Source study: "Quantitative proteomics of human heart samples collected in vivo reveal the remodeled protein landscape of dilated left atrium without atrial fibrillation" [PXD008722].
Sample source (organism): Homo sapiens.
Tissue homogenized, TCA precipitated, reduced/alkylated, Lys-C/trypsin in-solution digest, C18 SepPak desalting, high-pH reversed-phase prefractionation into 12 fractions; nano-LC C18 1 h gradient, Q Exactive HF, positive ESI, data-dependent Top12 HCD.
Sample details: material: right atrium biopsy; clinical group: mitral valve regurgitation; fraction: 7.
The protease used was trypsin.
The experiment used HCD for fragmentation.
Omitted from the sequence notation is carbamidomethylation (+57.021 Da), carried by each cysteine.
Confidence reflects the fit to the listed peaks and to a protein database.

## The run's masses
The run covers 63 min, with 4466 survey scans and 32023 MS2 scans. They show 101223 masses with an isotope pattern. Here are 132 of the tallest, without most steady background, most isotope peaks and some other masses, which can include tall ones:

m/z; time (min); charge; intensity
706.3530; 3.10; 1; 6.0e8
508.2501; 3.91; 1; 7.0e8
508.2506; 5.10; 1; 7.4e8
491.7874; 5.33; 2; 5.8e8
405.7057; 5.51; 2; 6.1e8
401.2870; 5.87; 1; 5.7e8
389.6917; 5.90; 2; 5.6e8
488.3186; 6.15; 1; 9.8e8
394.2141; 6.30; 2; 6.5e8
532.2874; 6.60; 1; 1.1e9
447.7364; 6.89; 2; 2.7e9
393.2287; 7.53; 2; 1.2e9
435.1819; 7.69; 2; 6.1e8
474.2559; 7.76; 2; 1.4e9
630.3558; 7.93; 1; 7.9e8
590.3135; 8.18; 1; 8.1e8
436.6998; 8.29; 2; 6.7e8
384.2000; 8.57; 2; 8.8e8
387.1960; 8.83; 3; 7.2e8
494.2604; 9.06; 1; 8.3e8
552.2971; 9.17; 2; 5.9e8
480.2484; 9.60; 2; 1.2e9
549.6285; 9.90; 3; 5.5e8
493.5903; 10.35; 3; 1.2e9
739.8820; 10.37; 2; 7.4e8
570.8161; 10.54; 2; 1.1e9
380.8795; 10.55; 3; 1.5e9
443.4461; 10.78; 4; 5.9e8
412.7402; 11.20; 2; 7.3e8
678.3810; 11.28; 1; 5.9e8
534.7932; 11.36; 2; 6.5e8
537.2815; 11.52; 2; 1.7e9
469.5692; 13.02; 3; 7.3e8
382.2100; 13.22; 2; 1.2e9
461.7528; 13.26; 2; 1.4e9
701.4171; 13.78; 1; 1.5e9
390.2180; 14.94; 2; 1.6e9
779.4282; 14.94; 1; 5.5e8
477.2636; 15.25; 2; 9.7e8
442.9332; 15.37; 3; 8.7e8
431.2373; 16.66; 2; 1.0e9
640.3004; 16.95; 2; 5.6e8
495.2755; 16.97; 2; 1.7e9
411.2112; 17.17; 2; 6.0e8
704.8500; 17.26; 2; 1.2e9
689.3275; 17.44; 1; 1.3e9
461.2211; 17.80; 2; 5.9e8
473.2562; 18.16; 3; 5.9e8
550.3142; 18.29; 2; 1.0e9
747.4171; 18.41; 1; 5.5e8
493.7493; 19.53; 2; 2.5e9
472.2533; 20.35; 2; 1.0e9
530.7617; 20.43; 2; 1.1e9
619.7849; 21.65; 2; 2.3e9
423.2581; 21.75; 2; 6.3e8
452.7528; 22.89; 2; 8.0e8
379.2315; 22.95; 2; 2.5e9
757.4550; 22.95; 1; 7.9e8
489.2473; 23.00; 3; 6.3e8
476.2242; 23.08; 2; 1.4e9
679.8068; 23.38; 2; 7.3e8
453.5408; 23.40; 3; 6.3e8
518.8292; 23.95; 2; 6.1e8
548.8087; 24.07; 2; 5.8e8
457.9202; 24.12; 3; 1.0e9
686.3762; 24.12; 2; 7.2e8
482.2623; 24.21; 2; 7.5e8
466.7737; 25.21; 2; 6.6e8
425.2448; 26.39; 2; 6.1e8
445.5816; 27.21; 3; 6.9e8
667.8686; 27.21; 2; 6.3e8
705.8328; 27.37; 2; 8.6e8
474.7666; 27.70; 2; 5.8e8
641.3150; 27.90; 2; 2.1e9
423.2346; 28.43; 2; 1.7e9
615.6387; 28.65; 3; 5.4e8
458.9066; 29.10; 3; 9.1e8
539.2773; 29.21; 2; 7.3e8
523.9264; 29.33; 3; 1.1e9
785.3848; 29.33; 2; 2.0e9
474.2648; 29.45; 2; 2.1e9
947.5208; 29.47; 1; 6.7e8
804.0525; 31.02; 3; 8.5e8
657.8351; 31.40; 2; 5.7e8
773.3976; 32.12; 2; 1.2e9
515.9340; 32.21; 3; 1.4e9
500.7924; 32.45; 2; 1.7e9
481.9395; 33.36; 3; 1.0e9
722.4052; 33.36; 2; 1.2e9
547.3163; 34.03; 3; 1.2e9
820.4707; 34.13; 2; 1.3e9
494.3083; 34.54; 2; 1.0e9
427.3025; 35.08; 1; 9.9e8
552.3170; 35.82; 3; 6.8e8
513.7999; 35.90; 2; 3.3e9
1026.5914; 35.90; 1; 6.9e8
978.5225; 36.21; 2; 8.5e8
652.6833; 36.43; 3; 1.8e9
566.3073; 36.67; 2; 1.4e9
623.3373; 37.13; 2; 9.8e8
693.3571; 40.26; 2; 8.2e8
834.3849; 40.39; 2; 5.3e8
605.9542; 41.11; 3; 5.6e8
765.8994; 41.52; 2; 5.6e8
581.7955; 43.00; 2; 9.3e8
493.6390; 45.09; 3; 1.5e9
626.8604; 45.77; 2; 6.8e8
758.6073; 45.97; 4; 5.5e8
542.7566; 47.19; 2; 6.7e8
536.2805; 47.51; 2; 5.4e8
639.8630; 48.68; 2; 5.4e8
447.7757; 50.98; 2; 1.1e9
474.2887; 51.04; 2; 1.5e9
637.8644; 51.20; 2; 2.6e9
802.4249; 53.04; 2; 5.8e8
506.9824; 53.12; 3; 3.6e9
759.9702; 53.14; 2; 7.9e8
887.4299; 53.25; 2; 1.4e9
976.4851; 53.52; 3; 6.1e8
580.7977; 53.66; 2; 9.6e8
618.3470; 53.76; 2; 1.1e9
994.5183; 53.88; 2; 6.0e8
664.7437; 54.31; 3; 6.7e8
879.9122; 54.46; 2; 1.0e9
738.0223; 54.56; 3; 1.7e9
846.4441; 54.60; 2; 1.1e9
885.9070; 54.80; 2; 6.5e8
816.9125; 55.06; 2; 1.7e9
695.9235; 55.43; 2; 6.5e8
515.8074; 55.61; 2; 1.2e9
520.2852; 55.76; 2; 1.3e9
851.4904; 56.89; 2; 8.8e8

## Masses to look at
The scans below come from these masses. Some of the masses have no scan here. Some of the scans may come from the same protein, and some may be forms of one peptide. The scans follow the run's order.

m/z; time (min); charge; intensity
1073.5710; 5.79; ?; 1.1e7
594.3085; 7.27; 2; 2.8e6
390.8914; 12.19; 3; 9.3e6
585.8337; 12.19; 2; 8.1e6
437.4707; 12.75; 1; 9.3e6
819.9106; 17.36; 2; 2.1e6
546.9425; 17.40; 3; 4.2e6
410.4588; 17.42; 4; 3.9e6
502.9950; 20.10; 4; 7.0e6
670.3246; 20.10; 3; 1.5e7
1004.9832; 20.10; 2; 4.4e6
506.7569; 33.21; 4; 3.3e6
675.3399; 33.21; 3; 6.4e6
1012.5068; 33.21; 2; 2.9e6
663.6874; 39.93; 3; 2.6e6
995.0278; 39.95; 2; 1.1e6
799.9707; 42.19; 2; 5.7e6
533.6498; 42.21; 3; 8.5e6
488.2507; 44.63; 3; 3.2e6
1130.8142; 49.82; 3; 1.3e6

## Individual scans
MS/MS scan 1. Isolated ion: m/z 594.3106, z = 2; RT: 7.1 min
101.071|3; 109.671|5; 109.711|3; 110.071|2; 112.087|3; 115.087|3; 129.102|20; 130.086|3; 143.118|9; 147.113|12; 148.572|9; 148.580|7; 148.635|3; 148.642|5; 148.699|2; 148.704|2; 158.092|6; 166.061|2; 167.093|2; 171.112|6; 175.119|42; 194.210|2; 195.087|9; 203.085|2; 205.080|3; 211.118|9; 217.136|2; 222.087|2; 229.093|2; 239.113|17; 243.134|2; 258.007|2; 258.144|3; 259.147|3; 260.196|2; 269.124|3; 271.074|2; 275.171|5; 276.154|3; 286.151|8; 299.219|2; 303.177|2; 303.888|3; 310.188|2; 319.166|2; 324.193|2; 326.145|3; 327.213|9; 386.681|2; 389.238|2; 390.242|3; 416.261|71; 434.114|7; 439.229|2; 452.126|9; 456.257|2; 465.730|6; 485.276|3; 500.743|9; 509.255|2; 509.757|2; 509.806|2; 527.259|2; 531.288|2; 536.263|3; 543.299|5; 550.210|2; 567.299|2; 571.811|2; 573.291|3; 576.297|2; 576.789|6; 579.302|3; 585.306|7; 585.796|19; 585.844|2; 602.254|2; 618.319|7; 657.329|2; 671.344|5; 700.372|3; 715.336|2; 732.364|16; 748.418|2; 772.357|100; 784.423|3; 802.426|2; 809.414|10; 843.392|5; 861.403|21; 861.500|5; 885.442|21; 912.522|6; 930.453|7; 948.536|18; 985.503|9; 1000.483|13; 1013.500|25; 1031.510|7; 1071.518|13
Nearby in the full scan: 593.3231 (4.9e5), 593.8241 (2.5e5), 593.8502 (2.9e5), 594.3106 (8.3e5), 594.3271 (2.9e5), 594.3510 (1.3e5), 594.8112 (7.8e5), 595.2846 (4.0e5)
Interpreted peaks:
175.119,y1
303.177,y2
416.261,y3
531.288,y4
618.319,y5
732.364,y6
861.403,y7
509.255,y8^2
171.112,b2
327.213,b3
456.257,b4
657.329,b6
772.357,b7
386.681,b7^2
885.442,b8
1013.500,b9
158.092,y1-NH3
286.151,y2-NH3
715.336,y6-NH3
843.392,y7-H2O
1000.483,y8-NH3
500.743,y8-NH3^2
1071.518,y9-NH3
536.263,y9-NH3^2
310.188,b3-NH3
439.229,b4-NH3
143.118,a2
299.219,a3
985.503,a9
585.306,precursor-H2O^2
585.796,precursor-NH3^2
101.071,Q immonium
112.087,R-NH3 immonium
509.757,y8^2 iso1
Ranked matches:
- VARENSDLQR: 0.99

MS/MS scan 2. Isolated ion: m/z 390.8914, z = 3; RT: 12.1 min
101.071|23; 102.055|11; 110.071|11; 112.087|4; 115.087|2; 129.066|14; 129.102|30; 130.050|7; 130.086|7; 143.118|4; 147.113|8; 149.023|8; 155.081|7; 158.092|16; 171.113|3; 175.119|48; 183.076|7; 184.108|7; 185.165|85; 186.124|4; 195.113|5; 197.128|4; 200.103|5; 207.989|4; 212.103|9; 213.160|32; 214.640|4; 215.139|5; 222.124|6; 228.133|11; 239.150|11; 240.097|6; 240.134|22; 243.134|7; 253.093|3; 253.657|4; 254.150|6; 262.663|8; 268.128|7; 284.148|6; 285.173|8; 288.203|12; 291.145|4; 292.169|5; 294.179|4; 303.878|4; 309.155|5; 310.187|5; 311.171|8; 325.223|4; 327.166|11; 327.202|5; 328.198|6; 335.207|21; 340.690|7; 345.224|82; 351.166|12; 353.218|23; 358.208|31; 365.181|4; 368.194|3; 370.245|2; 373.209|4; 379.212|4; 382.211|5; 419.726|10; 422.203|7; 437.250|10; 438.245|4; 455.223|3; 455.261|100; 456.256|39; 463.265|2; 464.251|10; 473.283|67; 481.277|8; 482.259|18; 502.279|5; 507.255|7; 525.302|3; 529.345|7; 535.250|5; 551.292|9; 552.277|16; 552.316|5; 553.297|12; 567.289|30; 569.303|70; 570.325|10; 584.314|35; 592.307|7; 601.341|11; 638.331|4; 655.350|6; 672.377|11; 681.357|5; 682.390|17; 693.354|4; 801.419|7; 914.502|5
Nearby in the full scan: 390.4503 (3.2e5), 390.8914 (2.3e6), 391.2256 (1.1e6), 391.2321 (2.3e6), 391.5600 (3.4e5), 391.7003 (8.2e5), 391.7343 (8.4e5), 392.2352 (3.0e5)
Interpreted peaks:
175.119,y1
288.203,y2
345.224,y3
473.283,y4
601.341,y5
672.377,y6
801.419,y7
914.502,y8
370.245,b3
570.325,b5
158.092,y1-NH3
328.198,y3-NH3
456.256,y4-NH3
584.314,y5-NH3
655.350,y6-NH3
239.150,b2-H2O
240.134,b2-NH3
353.218,b3-NH3
481.277,b4-H2O
482.259,b4-NH3
552.316,b5-H2O
553.297,b5-NH3
681.357,b6-NH3
340.690,b6-H2O^2
101.071,a1
102.055,E immonium
112.087,R-NH3 immonium
Ranked matches:
- QKLEAQQGLR: 0.99

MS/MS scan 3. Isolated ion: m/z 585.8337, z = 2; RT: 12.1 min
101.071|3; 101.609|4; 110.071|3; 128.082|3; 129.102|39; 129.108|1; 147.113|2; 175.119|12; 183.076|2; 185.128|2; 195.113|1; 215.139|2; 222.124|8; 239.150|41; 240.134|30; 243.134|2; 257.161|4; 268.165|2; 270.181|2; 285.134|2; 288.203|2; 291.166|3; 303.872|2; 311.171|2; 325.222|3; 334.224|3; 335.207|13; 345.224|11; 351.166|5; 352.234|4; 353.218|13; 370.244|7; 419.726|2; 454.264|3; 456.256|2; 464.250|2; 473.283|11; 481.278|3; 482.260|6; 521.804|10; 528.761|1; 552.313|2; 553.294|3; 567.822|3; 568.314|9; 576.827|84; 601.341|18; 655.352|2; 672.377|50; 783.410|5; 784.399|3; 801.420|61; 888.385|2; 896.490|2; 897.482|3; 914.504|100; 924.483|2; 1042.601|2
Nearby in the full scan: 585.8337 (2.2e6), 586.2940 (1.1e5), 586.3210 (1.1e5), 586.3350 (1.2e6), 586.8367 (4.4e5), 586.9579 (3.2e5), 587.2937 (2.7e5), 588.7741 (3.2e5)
Same neutral mass as scan 2, at another charge and at about the same time. Recurring here: scan 2's y1, y2, y3, y4, y5, y6, y7 and y8.
Interpreted peaks:
175.119,y1
288.203,y2
345.224,y3
473.283,y4
601.341,y5
672.377,y6
801.420,y7
914.504,y8
1042.601,y9
521.804,y9^2
257.161,b2
370.244,b3
456.256,y4-NH3
655.352,y6-NH3
783.410,y7-H2O
784.399,y7-NH3
896.490,y8-H2O
897.482,y8-NH3
239.150,b2-H2O
240.134,b2-NH3
352.234,b3-H2O
353.218,b3-NH3
481.278,b4-H2O
482.260,b4-NH3
552.313,b5-H2O
553.294,b5-NH3
101.071,a1
576.827,precursor-H2O^2
215.139,internal LE-CO
243.134,internal LE
Ranked matches:
- QKLEAQQGLR: 0.99

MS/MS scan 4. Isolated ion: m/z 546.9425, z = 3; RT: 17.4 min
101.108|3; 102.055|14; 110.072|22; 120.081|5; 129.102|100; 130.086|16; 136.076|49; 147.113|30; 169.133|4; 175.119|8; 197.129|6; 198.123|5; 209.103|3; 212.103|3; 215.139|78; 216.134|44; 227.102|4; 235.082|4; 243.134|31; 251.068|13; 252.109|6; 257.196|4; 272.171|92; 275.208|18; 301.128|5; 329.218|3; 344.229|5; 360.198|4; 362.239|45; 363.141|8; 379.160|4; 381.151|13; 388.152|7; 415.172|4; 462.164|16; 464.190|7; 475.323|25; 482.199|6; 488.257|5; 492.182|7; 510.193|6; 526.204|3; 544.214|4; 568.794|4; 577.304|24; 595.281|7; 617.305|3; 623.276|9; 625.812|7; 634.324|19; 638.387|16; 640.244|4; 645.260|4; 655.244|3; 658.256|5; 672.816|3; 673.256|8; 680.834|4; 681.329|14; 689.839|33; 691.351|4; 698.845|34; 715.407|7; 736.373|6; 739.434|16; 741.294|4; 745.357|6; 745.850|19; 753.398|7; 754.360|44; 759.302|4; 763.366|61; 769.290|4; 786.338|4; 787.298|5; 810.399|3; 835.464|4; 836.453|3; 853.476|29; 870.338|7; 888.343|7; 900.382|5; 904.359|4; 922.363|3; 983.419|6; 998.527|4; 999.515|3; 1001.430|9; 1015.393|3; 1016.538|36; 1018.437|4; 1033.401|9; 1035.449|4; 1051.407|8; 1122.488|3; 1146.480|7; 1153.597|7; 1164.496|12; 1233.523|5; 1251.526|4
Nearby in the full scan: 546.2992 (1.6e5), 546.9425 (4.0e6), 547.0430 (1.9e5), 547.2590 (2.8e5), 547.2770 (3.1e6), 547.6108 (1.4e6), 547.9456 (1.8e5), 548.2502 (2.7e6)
Interpreted peaks:
147.113,y1
275.208,y2
362.239,y3
475.323,y4
638.387,y5
739.434,y6
853.476,y7
1016.538,y8
1153.597,y9
577.304,y9^2
634.324,y10^2
698.845,y11^2
763.366,y12^2
243.134,b2
623.276,b5
786.338,b6
900.382,b7
1001.430,b8
1164.496,b9
129.102,y1-H2O
130.086,y1-NH3
257.196,y2-H2O
344.229,y3-H2O
835.464,y7-H2O
836.453,y7-NH3
998.527,y8-H2O
999.515,y8-NH3
568.794,y9-NH3^2
625.812,y10-NH3^2
689.839,y11-H2O^2
754.360,y12-H2O^2
983.419,b8-H2O
1146.480,b9-H2O
215.139,a2
595.281,a5
198.123,internal SK-H2O
216.134,internal SK
252.109,internal NH
301.128,internal HY
329.218,internal ISK
363.141,internal ENH-H2O
379.160,internal YNT
381.151,internal ENH
415.172,internal NHY
510.193,internal EENH
544.214,internal ENHY
101.108,K immonium
102.055,E immonium
110.072,H immonium
136.076,Y immonium
Ranked matches:
- LEENHYNTYISKK: 0.99

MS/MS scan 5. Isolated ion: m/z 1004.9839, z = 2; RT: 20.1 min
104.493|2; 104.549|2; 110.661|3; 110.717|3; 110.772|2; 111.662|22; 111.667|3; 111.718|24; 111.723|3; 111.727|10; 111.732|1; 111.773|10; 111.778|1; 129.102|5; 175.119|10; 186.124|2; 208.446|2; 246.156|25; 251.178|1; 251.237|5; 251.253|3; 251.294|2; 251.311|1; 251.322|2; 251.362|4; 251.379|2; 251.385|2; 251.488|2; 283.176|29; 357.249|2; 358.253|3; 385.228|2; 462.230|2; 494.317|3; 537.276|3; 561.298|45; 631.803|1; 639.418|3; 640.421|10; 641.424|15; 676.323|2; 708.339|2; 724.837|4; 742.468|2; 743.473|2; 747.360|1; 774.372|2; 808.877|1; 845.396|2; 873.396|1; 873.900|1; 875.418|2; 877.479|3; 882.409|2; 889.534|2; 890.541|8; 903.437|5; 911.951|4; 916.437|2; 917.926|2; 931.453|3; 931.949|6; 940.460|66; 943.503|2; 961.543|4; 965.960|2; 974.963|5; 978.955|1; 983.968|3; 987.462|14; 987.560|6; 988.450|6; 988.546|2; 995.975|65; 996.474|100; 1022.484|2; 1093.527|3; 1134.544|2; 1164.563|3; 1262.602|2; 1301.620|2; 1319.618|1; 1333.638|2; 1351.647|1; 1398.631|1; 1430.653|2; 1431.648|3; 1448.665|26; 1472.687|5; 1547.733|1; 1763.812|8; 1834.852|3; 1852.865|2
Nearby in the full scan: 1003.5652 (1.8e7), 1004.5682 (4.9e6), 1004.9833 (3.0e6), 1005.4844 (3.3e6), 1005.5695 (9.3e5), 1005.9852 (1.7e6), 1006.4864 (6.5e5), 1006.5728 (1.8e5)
Interpreted peaks:
175.119,y1
246.156,y2
462.230,y4
561.298,y5
676.323,y6
747.360,y7
875.418,y8
1022.484,y9
1093.527,y10
1164.563,y11
1301.620,y12
1472.687,y14
911.951,y17^2
940.460,y18^2
537.276,b5
708.339,b7
845.396,b8
916.437,b9
1134.544,b11
1262.602,b12
631.803,b12^2
1333.638,b13
1448.665,b14
724.837,b14^2
1547.733,b15
774.372,b15^2
1763.812,b17
882.409,b17^2
1834.852,b18
917.926,b18^2
1398.631,y13-NH3
903.437,y17-NH3^2
931.453,y18-H2O^2
931.949,y18-NH3^2
1430.653,b14-H2O
1431.648,b14-NH3
808.877,b16-H2O^2
873.396,b17-H2O^2
873.900,b17-NH3^2
995.975,precursor-H2O^2
996.474,precursor-NH3^2
Ranked matches:
- EGPPRGNHAAFQADVSEAR: 0.99

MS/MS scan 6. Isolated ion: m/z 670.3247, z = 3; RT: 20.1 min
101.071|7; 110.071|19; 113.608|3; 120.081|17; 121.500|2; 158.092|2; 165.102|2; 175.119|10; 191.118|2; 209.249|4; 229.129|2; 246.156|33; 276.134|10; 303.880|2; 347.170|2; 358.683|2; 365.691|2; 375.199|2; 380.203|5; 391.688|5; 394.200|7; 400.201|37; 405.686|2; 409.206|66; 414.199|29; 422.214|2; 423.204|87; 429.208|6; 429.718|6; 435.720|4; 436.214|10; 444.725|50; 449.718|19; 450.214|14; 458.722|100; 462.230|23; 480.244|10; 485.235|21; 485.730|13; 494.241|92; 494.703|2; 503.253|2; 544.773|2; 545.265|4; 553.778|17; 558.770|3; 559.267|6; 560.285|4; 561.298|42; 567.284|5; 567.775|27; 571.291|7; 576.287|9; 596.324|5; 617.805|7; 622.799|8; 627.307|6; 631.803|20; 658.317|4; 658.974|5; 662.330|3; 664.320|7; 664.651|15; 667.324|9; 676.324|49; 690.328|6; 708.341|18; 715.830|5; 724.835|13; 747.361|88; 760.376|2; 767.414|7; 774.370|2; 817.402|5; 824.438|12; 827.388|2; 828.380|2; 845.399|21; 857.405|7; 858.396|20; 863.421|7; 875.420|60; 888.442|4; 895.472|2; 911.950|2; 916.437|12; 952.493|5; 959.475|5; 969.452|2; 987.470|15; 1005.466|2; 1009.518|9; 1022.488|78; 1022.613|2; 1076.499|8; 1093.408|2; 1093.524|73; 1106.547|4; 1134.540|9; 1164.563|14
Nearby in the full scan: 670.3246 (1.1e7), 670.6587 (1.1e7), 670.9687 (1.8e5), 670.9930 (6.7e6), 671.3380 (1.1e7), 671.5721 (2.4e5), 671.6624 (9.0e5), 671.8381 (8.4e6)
The same neutral mass as scan 5, in a different charge state and at about the same time. Recurring here: that scan's y5, y6, y7, y8, y9, y10, y11 and y17^2.
Interpreted peaks:
175.119,y1
246.156,y2
375.199,y3
462.230,y4
561.298,y5
676.324,y6
747.361,y7
875.420,y8
1022.488,y9
1093.524,y10
1164.563,y11
863.421,y16^2
911.950,y17^2
627.307,y18^3
708.341,b7
845.399,b8
423.204,b8^2
916.437,b9
458.722,b9^2
987.470,b10
494.241,b10^2
1134.540,b11
567.775,b11^2
631.803,b12^2
667.324,b13^2
724.835,b14^2
774.370,b15^2
158.092,y1-NH3
229.129,y2-NH3
658.317,y6-H2O
857.405,y8-H2O
858.396,y8-NH3
429.208,y8-H2O^2
1005.466,y9-NH3
1076.499,y10-NH3
576.287,b6-H2O
690.328,b7-H2O
827.388,b8-H2O
828.380,b8-NH3
414.199,b8-H2O^2
449.718,b9-H2O^2
450.214,b9-NH3^2
485.235,b10-H2O^2
485.730,b10-NH3^2
558.770,b11-H2O^2
622.799,b12-H2O^2
715.830,b14-H2O^2
817.402,a8
888.442,a9
959.475,a10
1106.547,a11
664.320,precursor-H2O^3
664.651,precursor-NH3^3
276.134,internal FQ
347.170,internal AFQ
101.071,Q immonium
110.071,H immonium
120.081,F immonium
Ranked matches:
- EGPPRGNHAAFQADVSEAR: 0.99

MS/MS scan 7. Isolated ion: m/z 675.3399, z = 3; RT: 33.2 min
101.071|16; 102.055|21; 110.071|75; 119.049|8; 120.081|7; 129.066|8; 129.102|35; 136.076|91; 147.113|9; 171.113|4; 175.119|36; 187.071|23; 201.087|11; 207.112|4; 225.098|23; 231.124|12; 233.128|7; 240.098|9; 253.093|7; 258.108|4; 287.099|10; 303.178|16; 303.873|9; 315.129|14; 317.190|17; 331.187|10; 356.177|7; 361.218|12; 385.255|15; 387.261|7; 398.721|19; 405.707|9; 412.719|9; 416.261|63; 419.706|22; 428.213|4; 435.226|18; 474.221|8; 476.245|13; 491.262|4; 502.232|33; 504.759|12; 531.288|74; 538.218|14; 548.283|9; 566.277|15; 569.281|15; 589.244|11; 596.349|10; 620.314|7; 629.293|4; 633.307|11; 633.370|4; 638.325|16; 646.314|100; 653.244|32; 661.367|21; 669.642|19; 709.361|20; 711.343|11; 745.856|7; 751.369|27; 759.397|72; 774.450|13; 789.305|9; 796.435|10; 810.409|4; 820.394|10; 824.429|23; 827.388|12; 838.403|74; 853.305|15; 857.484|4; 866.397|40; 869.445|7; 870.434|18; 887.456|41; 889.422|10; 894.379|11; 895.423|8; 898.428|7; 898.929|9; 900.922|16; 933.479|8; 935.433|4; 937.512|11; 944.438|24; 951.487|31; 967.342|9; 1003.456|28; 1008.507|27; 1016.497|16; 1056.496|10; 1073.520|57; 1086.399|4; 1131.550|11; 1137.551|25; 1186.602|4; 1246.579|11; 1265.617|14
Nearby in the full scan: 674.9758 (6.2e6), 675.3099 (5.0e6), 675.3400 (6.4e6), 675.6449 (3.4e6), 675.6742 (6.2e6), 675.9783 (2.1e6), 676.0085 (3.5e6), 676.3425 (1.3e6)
Interpreted peaks:
175.119,y1
303.178,y2
416.261,y3
531.288,y4
646.314,y5
759.397,y6
887.456,y7
1016.497,y8
1073.520,y9
1186.602,y10
638.325,b6
709.361,b7
838.403,b8
419.706,b8^2
951.487,b9
476.245,b9^2
1008.507,b10
504.759,b10^2
1137.551,b11
569.281,b11^2
1265.617,b12
633.307,b12^2
629.293,y5-NH3
869.445,y7-H2O
870.434,y7-NH3
435.226,y7-H2O^2
1056.496,y9-NH3
620.314,b6-H2O
820.394,b8-H2O
933.479,b9-H2O
810.409,a8
171.113,internal VA
187.071,internal AD
201.087,internal AE
240.098,internal EQ-H2O
258.108,internal EQ
315.129,internal GEQ
428.213,internal LGEQ
101.071,Q immonium
102.055,E immonium
110.071,H immonium
Ranked matches:
- KHADSVAELGEQIDS(fo)LQR: 0.90

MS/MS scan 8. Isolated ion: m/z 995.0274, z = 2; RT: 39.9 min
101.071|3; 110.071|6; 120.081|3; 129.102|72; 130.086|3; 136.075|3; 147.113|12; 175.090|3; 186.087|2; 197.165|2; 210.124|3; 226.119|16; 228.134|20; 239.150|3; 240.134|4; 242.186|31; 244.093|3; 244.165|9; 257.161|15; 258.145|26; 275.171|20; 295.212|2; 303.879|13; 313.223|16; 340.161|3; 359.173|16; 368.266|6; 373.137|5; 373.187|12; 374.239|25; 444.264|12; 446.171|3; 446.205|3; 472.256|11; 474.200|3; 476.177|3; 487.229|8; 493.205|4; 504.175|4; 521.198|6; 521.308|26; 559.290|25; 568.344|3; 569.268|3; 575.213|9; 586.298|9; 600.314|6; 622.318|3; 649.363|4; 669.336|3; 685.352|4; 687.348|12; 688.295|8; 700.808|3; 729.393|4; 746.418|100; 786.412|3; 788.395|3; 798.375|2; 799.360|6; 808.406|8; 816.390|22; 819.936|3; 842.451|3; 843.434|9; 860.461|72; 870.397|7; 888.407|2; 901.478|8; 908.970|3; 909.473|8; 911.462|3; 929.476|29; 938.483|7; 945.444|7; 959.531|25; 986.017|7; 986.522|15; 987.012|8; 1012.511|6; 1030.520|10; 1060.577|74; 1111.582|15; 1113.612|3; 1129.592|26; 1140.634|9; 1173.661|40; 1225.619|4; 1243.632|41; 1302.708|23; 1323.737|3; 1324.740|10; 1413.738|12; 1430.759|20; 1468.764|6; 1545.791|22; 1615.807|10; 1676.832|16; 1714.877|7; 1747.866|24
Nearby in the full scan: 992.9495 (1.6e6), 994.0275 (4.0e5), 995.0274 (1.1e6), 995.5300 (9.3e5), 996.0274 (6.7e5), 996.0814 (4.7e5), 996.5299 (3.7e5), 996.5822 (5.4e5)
Interpreted peaks:
147.113,y1
275.171,y2
374.239,y3
521.308,y4
649.363,y5
746.418,y6
860.461,y7
959.531,y8
1060.577,y9
1173.661,y10
1302.708,y11
1430.759,y12
1545.791,y13
1676.832,y14
1747.866,y15
938.483,y16^2
242.186,b2
313.223,b3
444.264,b4
559.290,b5
687.348,b6
816.390,b7
929.476,b8
1030.520,b9
1129.592,b10
1243.632,b11
622.318,b11^2
1615.807,b14
808.406,b14^2
1714.877,b15
129.102,y1-H2O
130.086,y1-NH3
257.161,y2-H2O
258.145,y2-NH3
729.393,y6-NH3
843.434,y7-NH3
1413.738,y12-NH3
295.212,b3-H2O
669.336,b6-H2O
798.375,b7-H2O
799.360,b7-NH3
911.462,b8-H2O
1012.511,b9-H2O
1111.582,b10-H2O
1225.619,b11-H2O
788.395,a7
901.478,a8
986.017,precursor-H2O^2
226.119,internal PQ
228.134,internal VQ
244.093,internal DQ
340.161,internal NPQ
373.137,internal DQE
373.187,internal PQF
446.171,internal AMDQ
446.205,internal KAMD
472.256,internal PQFV
487.229,internal NPQF
504.175,internal MDQE
600.314,internal PQFVQ
101.071,Q immonium
120.081,F immonium
986.522,precursor-H2O^2 iso1
Ranked matches:
- LKAMDQEITVNPQFVQK: 0.99

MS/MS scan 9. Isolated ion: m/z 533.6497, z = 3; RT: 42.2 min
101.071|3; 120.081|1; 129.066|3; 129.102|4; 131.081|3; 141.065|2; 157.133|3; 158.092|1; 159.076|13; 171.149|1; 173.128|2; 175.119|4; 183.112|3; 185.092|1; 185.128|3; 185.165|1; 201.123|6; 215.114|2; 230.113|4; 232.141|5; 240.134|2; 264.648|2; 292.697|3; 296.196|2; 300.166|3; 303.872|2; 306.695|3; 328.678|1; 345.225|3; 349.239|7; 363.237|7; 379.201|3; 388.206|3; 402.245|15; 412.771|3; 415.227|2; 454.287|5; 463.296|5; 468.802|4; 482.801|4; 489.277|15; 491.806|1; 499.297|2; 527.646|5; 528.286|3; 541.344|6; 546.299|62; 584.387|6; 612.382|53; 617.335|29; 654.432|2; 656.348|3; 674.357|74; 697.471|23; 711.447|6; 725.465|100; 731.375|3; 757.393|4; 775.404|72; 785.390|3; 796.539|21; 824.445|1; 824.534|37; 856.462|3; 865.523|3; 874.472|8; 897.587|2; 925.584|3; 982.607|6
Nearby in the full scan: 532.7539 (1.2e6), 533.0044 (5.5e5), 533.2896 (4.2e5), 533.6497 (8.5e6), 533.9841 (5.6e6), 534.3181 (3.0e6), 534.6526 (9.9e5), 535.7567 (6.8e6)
Interpreted peaks:
175.119,y1
232.141,y2
345.225,y3
402.245,y4
489.277,y5
546.299,y6
617.335,y7
674.357,y8
775.404,y9
388.206,y9^2
874.472,y10
541.344,b5
612.382,b6
306.695,b6^2
725.465,b7
363.237,b7^2
824.534,b8
412.771,b8^2
925.584,b9
463.296,b9^2
982.607,b10
491.806,b10^2
158.092,y1-NH3
215.114,y2-NH3
528.286,y6-H2O
264.648,y6-H2O^2
300.166,y7-H2O^2
656.348,y8-H2O
328.678,y8-H2O^2
757.393,y9-H2O
379.201,y9-H2O^2
856.462,y10-H2O
454.287,b9-H2O^2
482.801,b10-H2O^2
584.387,a6
697.471,a7
796.539,a8
897.587,a9
527.646,precursor-H2O^3
101.071,internal GA-CO
129.066,internal GA
131.081,internal SA-CO
141.065,internal SA-H2O
157.133,internal AL-CO
159.076,internal SA
173.128,internal VT-CO
183.112,internal VT-H2O
185.128,internal AL
201.123,internal VT
230.113,internal TGA
Ranked matches:
- LRSALALVTGAGSGIGR: 0.98

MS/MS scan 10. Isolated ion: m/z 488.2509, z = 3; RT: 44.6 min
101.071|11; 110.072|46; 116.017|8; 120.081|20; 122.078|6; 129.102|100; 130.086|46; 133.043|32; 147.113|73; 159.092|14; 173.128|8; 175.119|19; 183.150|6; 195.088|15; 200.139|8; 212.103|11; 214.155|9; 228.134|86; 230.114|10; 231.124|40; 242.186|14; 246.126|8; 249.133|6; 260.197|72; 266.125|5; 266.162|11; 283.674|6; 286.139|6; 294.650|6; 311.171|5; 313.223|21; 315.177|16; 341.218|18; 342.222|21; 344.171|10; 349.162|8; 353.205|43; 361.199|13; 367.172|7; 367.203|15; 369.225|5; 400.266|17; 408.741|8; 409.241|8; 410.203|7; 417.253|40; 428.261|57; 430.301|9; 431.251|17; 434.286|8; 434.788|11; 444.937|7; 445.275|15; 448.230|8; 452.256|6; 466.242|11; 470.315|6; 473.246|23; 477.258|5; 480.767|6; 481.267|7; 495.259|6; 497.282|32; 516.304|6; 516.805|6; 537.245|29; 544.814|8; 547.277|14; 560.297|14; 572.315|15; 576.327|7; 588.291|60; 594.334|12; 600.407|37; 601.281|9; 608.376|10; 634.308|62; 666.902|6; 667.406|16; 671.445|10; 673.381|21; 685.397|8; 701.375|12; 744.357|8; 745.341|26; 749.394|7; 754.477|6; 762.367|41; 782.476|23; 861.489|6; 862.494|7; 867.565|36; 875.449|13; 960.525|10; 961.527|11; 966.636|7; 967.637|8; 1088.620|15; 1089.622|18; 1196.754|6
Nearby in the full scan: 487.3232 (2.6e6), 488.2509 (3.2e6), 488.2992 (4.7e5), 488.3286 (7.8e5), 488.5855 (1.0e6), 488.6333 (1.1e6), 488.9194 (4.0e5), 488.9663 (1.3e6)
Interpreted peaks:
175.119,y1
361.199,y2
547.277,y3
634.308,y4
762.367,y5
875.449,y6
315.177,b3
428.261,b4
588.291,b5
294.650,b5^2
701.375,b6
344.171,y2-NH3
744.357,y5-H2O
745.341,y5-NH3
286.139,b5-NH3^2
400.266,a4
560.297,a5
673.381,a6
101.071,Q immonium
133.043,C(cam) immonium
159.092,W immonium
Ranked matches:
- RSAICIQSWWR: 0.99

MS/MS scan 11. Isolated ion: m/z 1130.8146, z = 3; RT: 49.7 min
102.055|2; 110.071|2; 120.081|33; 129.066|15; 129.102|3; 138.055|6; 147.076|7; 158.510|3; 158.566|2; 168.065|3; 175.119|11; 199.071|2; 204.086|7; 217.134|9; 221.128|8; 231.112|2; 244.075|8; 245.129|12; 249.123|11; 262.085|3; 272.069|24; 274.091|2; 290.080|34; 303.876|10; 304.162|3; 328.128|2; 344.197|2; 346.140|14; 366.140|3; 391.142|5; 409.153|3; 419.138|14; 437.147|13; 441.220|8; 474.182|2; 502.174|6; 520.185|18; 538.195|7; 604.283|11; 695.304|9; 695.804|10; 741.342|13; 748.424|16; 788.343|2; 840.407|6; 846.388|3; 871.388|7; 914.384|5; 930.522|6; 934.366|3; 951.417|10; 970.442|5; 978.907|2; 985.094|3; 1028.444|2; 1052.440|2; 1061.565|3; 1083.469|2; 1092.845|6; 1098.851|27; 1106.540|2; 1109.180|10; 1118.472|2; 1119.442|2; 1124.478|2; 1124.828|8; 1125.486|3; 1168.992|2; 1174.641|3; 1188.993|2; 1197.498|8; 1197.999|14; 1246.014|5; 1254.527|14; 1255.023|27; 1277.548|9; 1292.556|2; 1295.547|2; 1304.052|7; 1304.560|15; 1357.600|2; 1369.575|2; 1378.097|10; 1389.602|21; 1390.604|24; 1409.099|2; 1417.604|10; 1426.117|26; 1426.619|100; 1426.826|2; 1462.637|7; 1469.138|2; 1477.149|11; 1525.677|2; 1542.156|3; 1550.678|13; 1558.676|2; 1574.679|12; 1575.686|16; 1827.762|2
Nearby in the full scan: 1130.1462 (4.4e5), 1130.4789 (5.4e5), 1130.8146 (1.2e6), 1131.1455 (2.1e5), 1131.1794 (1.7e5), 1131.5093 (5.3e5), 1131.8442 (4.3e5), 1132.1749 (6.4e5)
Interpreted peaks:
175.119,y1
304.162,y2
441.220,y3
604.283,y4
741.342,y5
840.407,y6
1292.556,y9
1389.602,y10
695.304,y10^2
1574.679,y12
1168.992,y18^2
1197.498,y19^2
1254.527,y20^2
1304.052,y21^2
1426.117,y23^2
290.080,b2
437.147,b3
538.195,b4
1052.440,b9
1188.993,y19-NH3^2
1246.014,y20-NH3^2
1295.547,y21-NH3^2
1417.604,y23-NH3^2
272.069,b2-H2O
419.138,b3-H2O
520.185,b4-H2O
102.055,a1
262.085,a2
409.153,a3
1124.478,precursor-NH3^3
344.197,internal PFV
110.071,H immonium
120.081,F immonium
695.804,y10^2 iso1
1197.999,y19^2 iso1
1255.023,y20^2 iso1
1304.560,y21^2 iso1
1390.604,y10 iso1
1426.619,y23^2 iso1
1575.686,y12 iso1
Ranked matches:
- ECFTPFVNGSFFEHDGQPYCEVHYHER picked at isotope +2: 0.70
- ECFTPFVN(deam)GSFFEHDGQPYCEVHYHER picked at isotope +1: 0.20
- ECFTPFVNGSFFEHDGQ(deam)PYCEVHYHER picked at isotope +1: 0.05

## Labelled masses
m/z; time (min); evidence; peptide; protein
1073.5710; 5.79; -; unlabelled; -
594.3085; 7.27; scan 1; VARENSDLQR; PLVAP
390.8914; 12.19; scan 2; QKLEAQQGLR; PLVAP
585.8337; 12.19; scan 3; QKLEAQQGLR; PLVAP
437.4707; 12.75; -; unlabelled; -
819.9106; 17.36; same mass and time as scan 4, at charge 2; LEENHYNTYISKK; FGF1
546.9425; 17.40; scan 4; LEENHYNTYISKK; FGF1
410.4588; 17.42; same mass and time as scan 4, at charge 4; LEENHYNTYISKK; FGF1
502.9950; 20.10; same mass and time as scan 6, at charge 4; EGPPRGNHAAFQADVSEAR; HSD17B8
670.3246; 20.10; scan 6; EGPPRGNHAAFQADVSEAR; HSD17B8
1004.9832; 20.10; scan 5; EGPPRGNHAAFQADVSEAR; HSD17B8
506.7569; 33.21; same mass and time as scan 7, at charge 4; KHADSVAELGEQIDS(fo)LQR; MYH4
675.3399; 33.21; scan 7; KHADSVAELGEQIDS(fo)LQR; MYH4
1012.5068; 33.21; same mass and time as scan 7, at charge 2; KHADSVAELGEQIDS(fo)LQR; MYH4
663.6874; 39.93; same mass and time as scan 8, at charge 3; LKAMDQEITVNPQFVQK; COPS3
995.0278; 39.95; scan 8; LKAMDQEITVNPQFVQK; COPS3
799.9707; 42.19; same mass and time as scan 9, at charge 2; LRSALALVTGAGSGIGR; HSD17B8
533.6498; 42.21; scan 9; LRSALALVTGAGSGIGR; HSD17B8
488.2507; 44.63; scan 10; RSAICIQSWWR; MYO1C
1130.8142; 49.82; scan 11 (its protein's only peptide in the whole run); ECFTPFVNGSFFEHDGQPYCEVHYHER picked at isotope +2 (uncertain); PXN (rests on one peptide)

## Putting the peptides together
- Scans 1, 2 and 3: 2 peptides of Plasmalemma vesicle-associated protein (PLVAP, Q9BX97). These scans cover residues 297-316 of its 442 residues.
- Scans 5, 6 and 9: 2 peptides of (3R)-3-hydroxyacyl-CoA dehydrogenase (HSD17B8, Q92506). These scans cover residues 9-25 and 62-80 of its 261 residues.